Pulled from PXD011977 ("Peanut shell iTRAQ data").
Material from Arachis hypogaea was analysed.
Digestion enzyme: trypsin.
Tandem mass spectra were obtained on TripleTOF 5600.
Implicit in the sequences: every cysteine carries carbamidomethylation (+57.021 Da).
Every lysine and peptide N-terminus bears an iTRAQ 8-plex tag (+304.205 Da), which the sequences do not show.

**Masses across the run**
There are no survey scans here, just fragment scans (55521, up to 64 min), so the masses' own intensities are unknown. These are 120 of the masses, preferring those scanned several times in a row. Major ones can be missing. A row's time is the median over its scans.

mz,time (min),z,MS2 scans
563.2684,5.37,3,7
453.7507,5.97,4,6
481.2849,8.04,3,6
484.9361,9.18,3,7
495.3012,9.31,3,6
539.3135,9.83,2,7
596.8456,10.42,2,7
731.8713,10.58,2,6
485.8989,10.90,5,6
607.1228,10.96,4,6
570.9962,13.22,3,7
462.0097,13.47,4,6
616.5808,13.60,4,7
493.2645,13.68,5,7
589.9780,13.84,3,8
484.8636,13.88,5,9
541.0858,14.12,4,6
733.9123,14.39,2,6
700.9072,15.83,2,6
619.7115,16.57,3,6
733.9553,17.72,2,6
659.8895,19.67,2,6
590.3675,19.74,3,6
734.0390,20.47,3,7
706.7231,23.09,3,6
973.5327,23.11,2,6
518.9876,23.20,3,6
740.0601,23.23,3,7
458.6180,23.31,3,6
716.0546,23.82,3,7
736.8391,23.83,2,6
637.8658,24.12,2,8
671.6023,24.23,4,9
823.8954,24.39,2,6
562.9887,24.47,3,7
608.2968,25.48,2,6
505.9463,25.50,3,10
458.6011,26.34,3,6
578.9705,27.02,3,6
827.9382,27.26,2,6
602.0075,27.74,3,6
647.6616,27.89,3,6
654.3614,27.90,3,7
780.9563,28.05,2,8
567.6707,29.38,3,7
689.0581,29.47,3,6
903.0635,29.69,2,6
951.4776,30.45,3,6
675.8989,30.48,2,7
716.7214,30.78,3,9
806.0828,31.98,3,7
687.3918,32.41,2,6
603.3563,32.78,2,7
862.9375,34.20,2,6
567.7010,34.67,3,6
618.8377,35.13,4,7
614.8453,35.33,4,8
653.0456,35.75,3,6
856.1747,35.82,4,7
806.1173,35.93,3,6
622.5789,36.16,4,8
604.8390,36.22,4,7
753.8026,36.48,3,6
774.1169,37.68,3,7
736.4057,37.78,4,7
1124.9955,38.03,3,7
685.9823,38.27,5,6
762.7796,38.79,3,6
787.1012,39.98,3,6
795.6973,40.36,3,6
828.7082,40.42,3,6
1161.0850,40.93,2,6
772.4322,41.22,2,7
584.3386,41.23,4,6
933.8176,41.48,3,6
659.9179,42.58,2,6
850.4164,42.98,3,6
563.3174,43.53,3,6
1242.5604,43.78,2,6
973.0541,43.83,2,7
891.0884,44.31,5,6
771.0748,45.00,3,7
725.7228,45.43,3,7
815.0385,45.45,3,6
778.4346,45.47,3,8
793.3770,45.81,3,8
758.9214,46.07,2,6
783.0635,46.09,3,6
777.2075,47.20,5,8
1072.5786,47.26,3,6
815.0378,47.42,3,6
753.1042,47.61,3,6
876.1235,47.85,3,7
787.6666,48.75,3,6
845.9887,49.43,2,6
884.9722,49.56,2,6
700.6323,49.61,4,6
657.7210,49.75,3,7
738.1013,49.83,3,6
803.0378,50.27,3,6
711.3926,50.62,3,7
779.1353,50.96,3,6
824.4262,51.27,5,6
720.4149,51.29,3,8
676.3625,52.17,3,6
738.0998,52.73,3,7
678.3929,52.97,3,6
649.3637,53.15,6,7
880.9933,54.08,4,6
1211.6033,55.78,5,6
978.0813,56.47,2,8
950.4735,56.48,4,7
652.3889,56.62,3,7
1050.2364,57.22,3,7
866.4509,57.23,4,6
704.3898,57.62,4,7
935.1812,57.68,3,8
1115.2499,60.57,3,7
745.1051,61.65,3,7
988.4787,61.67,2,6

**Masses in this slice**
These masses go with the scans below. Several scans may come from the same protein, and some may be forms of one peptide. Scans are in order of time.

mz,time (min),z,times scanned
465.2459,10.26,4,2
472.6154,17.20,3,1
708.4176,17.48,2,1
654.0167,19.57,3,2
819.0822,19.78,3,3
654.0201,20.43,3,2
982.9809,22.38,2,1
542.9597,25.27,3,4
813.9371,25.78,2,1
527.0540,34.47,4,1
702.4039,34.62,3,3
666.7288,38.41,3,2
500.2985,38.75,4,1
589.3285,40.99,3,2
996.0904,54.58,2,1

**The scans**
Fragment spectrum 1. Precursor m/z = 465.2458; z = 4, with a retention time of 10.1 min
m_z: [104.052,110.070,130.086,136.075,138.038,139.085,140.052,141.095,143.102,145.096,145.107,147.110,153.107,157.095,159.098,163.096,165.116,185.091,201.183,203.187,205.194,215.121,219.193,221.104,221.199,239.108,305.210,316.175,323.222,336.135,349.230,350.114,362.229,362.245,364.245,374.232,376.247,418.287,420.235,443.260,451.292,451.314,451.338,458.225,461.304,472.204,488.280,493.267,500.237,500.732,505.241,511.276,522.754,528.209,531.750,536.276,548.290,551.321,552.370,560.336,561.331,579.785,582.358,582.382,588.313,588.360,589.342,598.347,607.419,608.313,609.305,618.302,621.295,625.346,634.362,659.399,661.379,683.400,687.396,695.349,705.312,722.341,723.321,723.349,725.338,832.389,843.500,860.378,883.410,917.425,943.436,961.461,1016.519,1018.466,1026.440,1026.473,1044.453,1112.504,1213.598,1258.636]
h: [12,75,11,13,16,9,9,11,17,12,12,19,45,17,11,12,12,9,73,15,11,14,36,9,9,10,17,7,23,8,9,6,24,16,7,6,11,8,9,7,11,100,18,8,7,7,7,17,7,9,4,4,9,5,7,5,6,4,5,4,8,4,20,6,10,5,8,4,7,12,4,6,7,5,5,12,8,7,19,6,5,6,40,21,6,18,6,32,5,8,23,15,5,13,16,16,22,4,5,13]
Suggested sequence: GMN(+0.98)DHTTITMK - 0.98
Peak assignments:
104.052	Imm-M
110.070	Imm-H
305.210	whole tag
362.229	b1
451.314	y1
472.204	b6-H2O++
493.267	b2
531.750	b7++
582.358	y2
683.400	y3
705.312	b4-H2O
723.321	b4
832.389	a5
860.378	b5
1044.453	b7-H2O

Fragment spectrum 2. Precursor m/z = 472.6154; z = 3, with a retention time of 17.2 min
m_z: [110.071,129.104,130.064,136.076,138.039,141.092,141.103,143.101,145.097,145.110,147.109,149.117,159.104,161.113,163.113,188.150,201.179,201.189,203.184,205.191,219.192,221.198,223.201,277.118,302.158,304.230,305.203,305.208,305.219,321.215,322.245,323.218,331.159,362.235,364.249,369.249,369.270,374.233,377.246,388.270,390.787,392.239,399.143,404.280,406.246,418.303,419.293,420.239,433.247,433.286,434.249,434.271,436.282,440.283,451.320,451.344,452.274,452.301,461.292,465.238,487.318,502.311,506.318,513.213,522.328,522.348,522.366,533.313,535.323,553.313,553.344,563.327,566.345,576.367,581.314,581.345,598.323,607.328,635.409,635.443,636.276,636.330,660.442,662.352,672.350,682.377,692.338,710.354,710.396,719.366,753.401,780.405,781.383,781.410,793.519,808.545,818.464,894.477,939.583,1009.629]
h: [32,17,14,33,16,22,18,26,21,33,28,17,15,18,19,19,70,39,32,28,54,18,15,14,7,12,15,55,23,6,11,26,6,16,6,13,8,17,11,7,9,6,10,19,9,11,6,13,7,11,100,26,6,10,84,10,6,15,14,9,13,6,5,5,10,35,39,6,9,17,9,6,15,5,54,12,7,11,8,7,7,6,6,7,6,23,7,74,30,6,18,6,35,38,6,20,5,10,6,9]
Suggested sequence: EFEALAK - 0.50; or EFEAIAK - 0.50
The I/L forms fit the peaks equally well.
Peak assignments under the best match:
305.208	whole tag
434.249	b1
451.320	y1
522.348	y2
553.313	a2
581.314	b2
635.443	y3
682.377	a3
692.338	b3-H2O
710.354	b3
753.401	a4
781.410	b4
894.477	b5

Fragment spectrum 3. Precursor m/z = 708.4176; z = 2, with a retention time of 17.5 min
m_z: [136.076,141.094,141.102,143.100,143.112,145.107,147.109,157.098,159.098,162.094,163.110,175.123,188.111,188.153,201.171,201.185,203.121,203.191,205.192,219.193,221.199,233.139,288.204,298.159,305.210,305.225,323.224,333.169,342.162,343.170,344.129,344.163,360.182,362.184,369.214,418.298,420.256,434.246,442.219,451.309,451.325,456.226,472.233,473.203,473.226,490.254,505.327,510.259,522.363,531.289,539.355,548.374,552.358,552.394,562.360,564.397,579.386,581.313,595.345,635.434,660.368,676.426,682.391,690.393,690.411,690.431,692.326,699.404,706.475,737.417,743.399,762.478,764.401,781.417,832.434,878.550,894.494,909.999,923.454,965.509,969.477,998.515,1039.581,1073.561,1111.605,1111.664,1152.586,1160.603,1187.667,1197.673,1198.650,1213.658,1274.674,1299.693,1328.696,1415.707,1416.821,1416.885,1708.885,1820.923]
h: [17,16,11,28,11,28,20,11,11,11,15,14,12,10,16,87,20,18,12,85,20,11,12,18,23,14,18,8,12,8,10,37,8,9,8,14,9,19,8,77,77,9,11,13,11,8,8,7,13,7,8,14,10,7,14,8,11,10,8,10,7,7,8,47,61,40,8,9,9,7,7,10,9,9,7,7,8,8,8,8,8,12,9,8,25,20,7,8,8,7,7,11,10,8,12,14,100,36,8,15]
Suggested sequence: EFEALAK - 0.45; or EFEAIAK - 0.45
The I/L forms fit the peaks equally well.
Peak assignments under the best match:
451.325	y1
505.327	y2-NH3
522.363	y2
581.313	b2
635.434	y3
699.404	p-H2O++
706.475	y4
781.417	b4
894.494	b5
965.509	b6

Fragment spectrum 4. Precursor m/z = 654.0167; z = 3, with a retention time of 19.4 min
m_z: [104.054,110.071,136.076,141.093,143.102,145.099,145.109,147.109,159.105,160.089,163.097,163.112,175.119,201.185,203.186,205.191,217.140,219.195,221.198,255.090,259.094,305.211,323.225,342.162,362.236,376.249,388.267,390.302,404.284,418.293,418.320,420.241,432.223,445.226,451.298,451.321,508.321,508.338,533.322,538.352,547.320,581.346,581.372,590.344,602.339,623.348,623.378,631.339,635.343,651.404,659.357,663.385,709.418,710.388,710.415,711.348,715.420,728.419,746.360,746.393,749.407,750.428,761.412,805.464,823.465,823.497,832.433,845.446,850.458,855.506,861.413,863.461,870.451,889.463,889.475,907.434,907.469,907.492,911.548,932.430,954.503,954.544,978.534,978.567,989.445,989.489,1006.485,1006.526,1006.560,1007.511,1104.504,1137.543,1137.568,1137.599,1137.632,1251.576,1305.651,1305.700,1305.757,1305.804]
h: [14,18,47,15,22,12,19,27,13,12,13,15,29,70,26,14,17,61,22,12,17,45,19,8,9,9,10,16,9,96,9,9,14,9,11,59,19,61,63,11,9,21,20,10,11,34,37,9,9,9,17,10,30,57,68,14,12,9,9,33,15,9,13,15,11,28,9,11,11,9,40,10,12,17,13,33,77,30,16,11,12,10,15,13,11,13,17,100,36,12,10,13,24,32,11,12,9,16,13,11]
Suggested sequence: LN(+0.98)TDTGVMLSDGK - 0.90
Peak assignments:
104.054	Imm-M
305.211	whole tag
390.302	a1
418.293	b1
451.321	y1
508.338	y2
533.322	b2
623.378	y3
710.388	y4
749.407	b4
805.464	y5-H2O
823.497	y5
832.433	b5-H2O
850.458	b5
889.463	b6-H2O
907.469	b6
978.534	a7
1006.526	b7
1137.568	b8

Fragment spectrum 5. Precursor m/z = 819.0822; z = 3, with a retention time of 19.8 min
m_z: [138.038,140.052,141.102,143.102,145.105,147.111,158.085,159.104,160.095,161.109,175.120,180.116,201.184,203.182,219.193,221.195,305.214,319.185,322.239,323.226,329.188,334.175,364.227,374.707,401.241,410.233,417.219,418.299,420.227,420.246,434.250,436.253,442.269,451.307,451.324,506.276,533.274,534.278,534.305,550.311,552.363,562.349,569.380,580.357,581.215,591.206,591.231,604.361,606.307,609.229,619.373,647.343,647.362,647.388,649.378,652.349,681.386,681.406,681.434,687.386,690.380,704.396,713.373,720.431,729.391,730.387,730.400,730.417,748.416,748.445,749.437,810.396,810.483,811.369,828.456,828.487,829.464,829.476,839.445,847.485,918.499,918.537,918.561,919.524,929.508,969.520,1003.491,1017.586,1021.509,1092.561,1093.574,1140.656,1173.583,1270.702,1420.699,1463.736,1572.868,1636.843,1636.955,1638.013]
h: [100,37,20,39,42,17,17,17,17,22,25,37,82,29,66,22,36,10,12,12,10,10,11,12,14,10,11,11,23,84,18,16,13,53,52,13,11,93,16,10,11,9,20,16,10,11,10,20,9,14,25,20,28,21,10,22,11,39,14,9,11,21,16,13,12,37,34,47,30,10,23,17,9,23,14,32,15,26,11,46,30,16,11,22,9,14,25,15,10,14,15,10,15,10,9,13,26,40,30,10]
Suggested sequence: not identified

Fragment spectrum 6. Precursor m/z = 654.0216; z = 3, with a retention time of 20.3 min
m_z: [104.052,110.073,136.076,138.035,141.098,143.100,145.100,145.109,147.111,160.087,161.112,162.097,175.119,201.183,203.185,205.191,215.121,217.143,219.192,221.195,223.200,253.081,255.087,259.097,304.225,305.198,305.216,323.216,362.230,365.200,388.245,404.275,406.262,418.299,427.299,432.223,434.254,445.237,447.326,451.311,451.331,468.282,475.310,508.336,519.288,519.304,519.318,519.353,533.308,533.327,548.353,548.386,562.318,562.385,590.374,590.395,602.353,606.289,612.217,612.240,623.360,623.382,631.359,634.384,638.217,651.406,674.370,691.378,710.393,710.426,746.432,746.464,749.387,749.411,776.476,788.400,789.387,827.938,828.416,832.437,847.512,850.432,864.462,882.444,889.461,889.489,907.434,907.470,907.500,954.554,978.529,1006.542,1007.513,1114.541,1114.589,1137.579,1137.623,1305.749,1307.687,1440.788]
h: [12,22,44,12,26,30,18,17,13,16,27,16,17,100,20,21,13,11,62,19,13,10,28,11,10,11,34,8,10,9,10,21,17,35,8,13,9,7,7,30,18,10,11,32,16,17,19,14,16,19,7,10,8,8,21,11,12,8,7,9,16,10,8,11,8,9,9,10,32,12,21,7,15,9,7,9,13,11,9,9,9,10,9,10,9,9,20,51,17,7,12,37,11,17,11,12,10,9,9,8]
Same precursor as scan 4. The peaks in common include scan 4's b1, b2, b6, b7, b8, y1, y2 and y4.
Suggested sequence: LN(+0.98)TDTGVMLSDGK - 0.99
Peak assignments:
104.052	Imm-M
418.299	b1
451.311	y1
508.336	y2
533.327	b2
623.360	y3
634.384	b3
710.393	y4
749.387	b4
832.437	b5-H2O
850.432	b5
889.461	b6-H2O
907.470	b6
1006.542	b7
1137.579	b8

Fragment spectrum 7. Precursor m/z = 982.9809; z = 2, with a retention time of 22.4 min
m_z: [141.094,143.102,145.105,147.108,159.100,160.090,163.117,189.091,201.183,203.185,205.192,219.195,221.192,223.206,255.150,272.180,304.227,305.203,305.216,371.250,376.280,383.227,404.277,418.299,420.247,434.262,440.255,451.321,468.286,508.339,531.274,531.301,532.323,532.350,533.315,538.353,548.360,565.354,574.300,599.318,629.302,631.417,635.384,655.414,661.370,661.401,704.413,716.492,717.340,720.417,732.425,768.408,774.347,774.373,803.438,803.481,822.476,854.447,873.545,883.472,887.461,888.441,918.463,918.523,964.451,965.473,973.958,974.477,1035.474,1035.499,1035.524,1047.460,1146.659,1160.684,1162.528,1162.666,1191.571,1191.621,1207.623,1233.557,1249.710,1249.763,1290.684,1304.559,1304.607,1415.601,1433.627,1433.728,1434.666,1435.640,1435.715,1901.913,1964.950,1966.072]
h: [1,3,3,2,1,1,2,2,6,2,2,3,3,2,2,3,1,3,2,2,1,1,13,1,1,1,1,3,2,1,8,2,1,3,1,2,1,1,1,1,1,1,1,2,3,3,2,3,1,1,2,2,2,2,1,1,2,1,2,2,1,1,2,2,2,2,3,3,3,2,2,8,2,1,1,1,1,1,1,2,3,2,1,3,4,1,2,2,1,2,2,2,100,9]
Suggested sequence: VQEAADCLGADCVPR - 0.99
Peak assignments:
255.150	y2-NH3
305.216	whole tag
371.250	y3
376.280	a1
404.277	b1
531.274	y4
532.350	b2
661.370	b3
717.340	y6
732.425	b4
774.347	y7
887.461	y8
973.958	p-H2O++
974.477	p-NH3++
1047.460	y9
1162.528	y10
1191.621	b8
1233.557	y11
1304.559	y12
1415.601	y13-H2O
1433.627	y13
1434.666	b11
1964.950	p

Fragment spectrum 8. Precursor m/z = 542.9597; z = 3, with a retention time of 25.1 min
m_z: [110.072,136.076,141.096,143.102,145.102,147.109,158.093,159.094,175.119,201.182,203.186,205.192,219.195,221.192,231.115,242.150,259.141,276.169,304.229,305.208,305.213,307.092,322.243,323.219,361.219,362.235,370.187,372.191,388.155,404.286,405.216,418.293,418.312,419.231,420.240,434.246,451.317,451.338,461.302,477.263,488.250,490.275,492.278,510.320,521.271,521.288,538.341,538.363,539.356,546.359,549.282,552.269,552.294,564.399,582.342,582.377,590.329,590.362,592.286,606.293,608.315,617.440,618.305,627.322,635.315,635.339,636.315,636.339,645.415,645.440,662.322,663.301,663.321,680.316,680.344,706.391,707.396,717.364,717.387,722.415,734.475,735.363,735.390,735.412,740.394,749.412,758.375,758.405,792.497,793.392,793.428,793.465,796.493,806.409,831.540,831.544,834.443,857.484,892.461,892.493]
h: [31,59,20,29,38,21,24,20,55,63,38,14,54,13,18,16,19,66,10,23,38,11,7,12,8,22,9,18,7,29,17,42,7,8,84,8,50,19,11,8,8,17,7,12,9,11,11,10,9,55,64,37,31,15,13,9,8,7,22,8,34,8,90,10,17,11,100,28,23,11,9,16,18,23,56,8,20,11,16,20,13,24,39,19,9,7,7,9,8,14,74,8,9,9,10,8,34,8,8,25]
Suggested sequence: DESVVLQFETR - 0.99
Peak assignments:
158.093	y1-NH3
175.119	y1
259.141	y2-NH3
276.169	y2
305.213	whole tag
405.216	y3
420.240	b1
521.288	a2
549.282	b2
552.269	y4
608.315	a3
618.305	b3-H2O
636.315	b3
662.322	y5-H2O
663.301	y5-NH3
680.344	y5
717.364	b4-H2O
735.390	b4
793.428	y6
834.443	b5
892.493	y7

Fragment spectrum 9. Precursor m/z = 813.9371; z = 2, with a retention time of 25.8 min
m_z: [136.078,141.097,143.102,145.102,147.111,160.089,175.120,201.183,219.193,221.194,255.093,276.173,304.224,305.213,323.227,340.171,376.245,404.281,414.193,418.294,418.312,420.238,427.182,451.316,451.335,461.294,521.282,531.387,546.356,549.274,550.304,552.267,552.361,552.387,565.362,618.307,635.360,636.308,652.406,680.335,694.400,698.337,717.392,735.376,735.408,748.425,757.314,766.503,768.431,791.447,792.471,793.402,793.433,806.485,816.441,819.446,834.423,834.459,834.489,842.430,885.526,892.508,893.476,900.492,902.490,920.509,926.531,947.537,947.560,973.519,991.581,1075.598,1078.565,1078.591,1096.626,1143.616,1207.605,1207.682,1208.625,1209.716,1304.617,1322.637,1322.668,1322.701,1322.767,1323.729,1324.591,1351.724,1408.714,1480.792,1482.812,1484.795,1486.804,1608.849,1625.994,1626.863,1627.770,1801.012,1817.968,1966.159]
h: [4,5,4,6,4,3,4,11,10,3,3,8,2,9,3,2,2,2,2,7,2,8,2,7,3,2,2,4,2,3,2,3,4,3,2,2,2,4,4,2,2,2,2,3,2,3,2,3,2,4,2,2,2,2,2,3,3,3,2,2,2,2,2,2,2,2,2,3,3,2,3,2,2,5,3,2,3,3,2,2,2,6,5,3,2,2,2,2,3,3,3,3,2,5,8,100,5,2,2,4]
Same neutral mass as scan 8, in a different charge state. Shared peaks include that scan's b2, b3, b4, b5, y1, y4, y5 and y6.
Suggested sequence: DESVVLQFETR - 0.90
Peak assignments:
175.120	y1
305.213	whole tag
420.238	b1
521.282	a2
549.274	b2
552.267	y4
618.307	b3-H2O
636.308	b3
680.335	y5
735.376	b4
793.433	y6
816.441	b5-H2O
834.459	b5
947.537	b6
1075.598	b7
1078.591	y9
1351.724	b9
1626.863	p

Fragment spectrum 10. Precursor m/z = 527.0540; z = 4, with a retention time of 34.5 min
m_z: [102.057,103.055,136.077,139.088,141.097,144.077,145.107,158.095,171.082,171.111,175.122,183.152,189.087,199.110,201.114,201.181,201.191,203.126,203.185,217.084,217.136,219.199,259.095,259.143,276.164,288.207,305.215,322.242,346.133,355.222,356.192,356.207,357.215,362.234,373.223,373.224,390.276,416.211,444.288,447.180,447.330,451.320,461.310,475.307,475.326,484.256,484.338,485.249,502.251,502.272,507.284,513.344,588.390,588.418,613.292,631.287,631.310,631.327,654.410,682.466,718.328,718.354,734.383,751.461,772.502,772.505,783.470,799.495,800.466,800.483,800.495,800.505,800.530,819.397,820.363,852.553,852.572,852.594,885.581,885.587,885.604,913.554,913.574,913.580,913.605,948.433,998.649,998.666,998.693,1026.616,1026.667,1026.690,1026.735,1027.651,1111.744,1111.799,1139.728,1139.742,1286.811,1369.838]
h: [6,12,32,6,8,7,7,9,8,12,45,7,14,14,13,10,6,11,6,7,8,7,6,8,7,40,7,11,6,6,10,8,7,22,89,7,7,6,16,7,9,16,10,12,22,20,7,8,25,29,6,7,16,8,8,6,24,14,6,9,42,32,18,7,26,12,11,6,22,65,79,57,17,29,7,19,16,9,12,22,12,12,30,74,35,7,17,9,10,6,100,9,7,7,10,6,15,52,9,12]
Suggested sequence: RPLEIILFTSEEPTR - 0.99
Peak assignments:
158.095	y1-NH3
259.143	y2-NH3
276.164	y2
305.215	whole tag
356.192	y3-NH3
373.223	y3
461.310	b1
484.256	y4-H2O
613.292	y5-H2O
631.310	y5
718.328	y6
772.502	a4
783.470	b4-NH3
800.495	b4
819.397	y7
885.587	a5
913.580	b5
948.433	y8-H2O
998.666	a6
1026.667	b6
1139.742	b7
1286.811	b8
1369.838	b9-H2O

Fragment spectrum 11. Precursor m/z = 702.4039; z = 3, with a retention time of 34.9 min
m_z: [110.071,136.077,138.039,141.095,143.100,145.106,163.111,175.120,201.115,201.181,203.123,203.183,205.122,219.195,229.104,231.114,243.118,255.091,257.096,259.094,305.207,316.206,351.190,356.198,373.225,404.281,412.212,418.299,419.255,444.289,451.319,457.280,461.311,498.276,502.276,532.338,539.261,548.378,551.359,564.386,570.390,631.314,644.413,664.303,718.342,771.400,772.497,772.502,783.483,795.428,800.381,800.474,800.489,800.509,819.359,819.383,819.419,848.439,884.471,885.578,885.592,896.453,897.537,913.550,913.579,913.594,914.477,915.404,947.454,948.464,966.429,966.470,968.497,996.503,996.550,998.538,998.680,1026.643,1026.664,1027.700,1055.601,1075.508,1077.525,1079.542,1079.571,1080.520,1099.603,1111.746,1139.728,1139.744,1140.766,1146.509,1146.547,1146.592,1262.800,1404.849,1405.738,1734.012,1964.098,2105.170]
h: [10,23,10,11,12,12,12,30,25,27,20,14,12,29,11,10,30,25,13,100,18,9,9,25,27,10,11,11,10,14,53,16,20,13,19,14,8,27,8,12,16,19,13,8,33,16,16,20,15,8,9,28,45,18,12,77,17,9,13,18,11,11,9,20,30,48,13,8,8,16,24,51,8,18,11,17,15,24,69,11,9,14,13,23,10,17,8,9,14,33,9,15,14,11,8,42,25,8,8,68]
The same neutral mass as scan 10, at another charge and at about the same time. The peaks in common include that scan's b4, b5, b6, b7, y3, y5, y6 and y7.
Suggested sequence: RPLEIILFTSEEPTR - 0.99
Peak assignments:
175.120	y1
243.118	y4-NH3++
356.198	y3-NH3
373.225	y3
461.311	b1
631.314	y5
718.342	y6
772.502	a4
800.489	b4
819.383	y7
913.579	b5
966.470	y8
1026.664	b6
1079.542	y9
1139.744	b7

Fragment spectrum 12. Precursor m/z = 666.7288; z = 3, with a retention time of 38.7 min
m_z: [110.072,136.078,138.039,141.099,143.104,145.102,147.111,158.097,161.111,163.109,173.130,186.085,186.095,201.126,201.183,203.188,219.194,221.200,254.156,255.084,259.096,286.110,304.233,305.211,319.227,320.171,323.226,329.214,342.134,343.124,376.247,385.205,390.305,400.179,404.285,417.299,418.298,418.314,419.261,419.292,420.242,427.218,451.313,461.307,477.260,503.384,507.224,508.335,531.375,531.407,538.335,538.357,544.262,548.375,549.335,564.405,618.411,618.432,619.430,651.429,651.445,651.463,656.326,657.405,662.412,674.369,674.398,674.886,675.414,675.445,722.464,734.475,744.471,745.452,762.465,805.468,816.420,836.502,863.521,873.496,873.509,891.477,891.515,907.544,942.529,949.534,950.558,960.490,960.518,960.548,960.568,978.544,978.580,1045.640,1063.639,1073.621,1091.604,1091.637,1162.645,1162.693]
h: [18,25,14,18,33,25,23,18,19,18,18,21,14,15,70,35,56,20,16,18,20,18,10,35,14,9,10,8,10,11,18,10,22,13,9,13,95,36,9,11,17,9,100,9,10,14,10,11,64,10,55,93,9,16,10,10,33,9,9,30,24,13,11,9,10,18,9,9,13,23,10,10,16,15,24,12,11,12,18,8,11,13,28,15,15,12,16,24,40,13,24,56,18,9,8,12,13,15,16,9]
Suggested sequence: LLSGSESLANALSK - 0.99
Peak assignments:
305.211	whole tag
390.305	a1
418.298	b1
451.313	y1
503.384	a2
531.375	b2
538.357	y2
618.411	b3
651.429	y3
675.445	b4
722.464	y4
762.465	b5
836.502	y5
873.496	b6-H2O
891.515	b6
907.544	y6
960.518	b7-H2O
978.544	b7
1073.621	b8-H2O
1091.637	b8
1162.645	b9

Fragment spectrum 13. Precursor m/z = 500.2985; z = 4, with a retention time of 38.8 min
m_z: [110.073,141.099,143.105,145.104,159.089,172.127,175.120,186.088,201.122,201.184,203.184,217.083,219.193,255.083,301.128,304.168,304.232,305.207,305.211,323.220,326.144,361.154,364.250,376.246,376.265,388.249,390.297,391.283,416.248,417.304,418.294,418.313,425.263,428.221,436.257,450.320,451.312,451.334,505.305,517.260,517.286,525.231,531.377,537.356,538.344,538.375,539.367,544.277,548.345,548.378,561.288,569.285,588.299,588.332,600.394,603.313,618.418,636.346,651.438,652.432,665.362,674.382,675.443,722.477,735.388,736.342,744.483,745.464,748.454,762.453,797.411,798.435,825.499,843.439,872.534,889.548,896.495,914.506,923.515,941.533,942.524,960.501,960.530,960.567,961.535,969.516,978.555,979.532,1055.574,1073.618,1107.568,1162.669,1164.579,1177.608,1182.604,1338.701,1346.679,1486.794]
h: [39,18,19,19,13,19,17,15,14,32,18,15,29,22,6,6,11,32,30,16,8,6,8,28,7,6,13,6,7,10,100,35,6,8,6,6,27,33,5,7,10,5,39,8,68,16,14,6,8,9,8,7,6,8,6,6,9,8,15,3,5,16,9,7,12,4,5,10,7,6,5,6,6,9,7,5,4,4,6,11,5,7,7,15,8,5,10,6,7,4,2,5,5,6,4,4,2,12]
The same neutral mass as scan 12, in a different charge state and at about the same time. Shared peaks include scan 12's b4, b5, b7, b9, y1, y2, y3 and y4.
Suggested sequence: LLSGSESLANALSK - 0.99
Peak assignments:
390.297	a1
418.294	b1
451.312	y1
531.377	b2
538.344	y2
600.394	b3-H2O
618.418	b3
651.438	y3
675.443	b4
722.477	y4
762.453	b5
889.548	y6-H2O
960.530	b7-H2O
961.535	b7-H2O isotope
978.555	b7
1073.618	b8-H2O
1162.669	b9

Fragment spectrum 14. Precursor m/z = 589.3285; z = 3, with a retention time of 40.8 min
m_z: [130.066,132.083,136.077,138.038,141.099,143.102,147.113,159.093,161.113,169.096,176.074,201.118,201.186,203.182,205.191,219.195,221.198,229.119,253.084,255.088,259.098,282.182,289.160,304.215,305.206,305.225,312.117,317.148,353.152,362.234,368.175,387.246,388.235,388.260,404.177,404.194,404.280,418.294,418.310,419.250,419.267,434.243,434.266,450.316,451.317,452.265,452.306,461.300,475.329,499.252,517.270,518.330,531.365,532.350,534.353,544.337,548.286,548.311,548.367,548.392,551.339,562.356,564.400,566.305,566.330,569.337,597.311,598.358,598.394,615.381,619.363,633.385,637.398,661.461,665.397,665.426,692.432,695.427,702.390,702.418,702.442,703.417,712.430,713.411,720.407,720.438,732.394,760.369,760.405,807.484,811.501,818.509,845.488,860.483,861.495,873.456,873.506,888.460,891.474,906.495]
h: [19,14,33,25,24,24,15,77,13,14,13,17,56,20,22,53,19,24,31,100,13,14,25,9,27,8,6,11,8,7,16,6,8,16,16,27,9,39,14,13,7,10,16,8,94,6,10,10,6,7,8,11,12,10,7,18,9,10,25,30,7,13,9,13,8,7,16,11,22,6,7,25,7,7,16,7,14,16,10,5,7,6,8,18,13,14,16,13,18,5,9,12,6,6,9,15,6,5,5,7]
Suggested sequence: LGSASWFDFK - 0.99
Peak assignments:
159.093	Imm-W
418.294	b1
451.317	y1
534.353	a3
544.337	b3-H2O
562.356	b3
598.394	y2
615.381	b4-H2O
633.385	b4
702.418	b5-H2O
713.411	y3
720.407	b5
860.483	y4
906.495	b6

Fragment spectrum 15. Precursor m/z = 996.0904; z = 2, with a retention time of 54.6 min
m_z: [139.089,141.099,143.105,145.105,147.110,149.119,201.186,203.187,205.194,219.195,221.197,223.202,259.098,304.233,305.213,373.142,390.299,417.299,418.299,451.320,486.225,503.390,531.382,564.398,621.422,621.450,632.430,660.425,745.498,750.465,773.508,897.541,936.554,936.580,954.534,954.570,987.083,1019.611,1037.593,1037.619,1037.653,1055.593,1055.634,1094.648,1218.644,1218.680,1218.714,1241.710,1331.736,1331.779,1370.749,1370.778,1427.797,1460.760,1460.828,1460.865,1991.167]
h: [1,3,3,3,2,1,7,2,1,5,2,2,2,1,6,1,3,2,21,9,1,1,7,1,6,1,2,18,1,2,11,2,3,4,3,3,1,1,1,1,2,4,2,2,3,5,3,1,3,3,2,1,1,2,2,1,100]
Suggested sequence: ILEIYTGFEGLK - 0.99
Peak assignments:
305.213	whole tag
390.299	a1
418.299	b1
451.320	y1
503.390	a2
531.382	b2
564.398	y2
621.422	y3
632.430	a3
660.425	b3
750.465	y4
773.508	b4
897.541	y5
936.554	y6-H2O
936.580	b5
954.570	y6
987.083	p-H2O++
1019.611	b6-H2O
1037.593	y7-H2O
1037.619	b6
1055.593	y7
1094.648	b7
1218.680	y8
1241.710	b8
1331.736	y9
1370.749	b9
1427.797	b10
1991.167	p

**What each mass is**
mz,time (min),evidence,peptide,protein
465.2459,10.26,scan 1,GMN(+0.98)DHTTITMK,caffeate O-methyltransferase (A0A444X4D8)
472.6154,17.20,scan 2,EFEALAK (I or L uncertain),caffeate O-methyltransferase (A0A444X4D8)
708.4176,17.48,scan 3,EFEALAK (I or L uncertain),caffeate O-methyltransferase (A0A444X4D8)
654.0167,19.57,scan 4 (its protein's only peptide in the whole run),LN(+0.98)TDTGVMLSDGK,Alcohol dehydrogenase 1 (A0A444Y8L6) (rests on one peptide)
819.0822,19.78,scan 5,not assigned,-
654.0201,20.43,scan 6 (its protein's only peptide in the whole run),LN(+0.98)TDTGVMLSDGK,Alcohol dehydrogenase 1 (A0A444Y8L6) (rests on one peptide)
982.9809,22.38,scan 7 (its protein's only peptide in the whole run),VQEAADCLGADCVPR,2-carboxy-D-arabinitol-1-phosphatase (A0A445E4X6) (rests on one peptide)
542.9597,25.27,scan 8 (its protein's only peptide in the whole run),DESVVLQFETR,Calnexin homolog (A0A445DT61) (rests on one peptide)
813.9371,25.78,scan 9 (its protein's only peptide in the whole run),DESVVLQFETR,Calnexin homolog (A0A445DT61) (rests on one peptide)
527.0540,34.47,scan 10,RPLEIILFTSEEPTR,Ureidoglycolate hydrolase (A0A444XQR9)
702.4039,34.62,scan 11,RPLEIILFTSEEPTR,Ureidoglycolate hydrolase (A0A444XQR9)
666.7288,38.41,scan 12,LLSGSESLANALSK,Ureidoglycolate hydrolase (A0A444XQR9)
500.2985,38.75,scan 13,LLSGSESLANALSK,Ureidoglycolate hydrolase (A0A444XQR9)
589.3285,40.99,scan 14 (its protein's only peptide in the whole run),LGSASWFDFK,Pectate lyase superfamily protein domain-containing protein (A0A444YHA7) (rests on one peptide)
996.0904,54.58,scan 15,ILEIYTGFEGLK,caffeate O-methyltransferase (A0A444X4D8)

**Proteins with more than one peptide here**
- Scans 1, 2, 3 and 15: 3 peptides of caffeate O-methyltransferase (Ahy_B10g103926, A0A444X4D8). These scans cover residues 179-189, 191-202 and 334-340 of its 365 residues.
- Scans 10, 11, 12 and 13: 2 peptides of Ureidoglycolate hydrolase (Ahy_B09g097930, A0A444XQR9). These scans cover residues 201-215 and 225-238 of its 502 residues.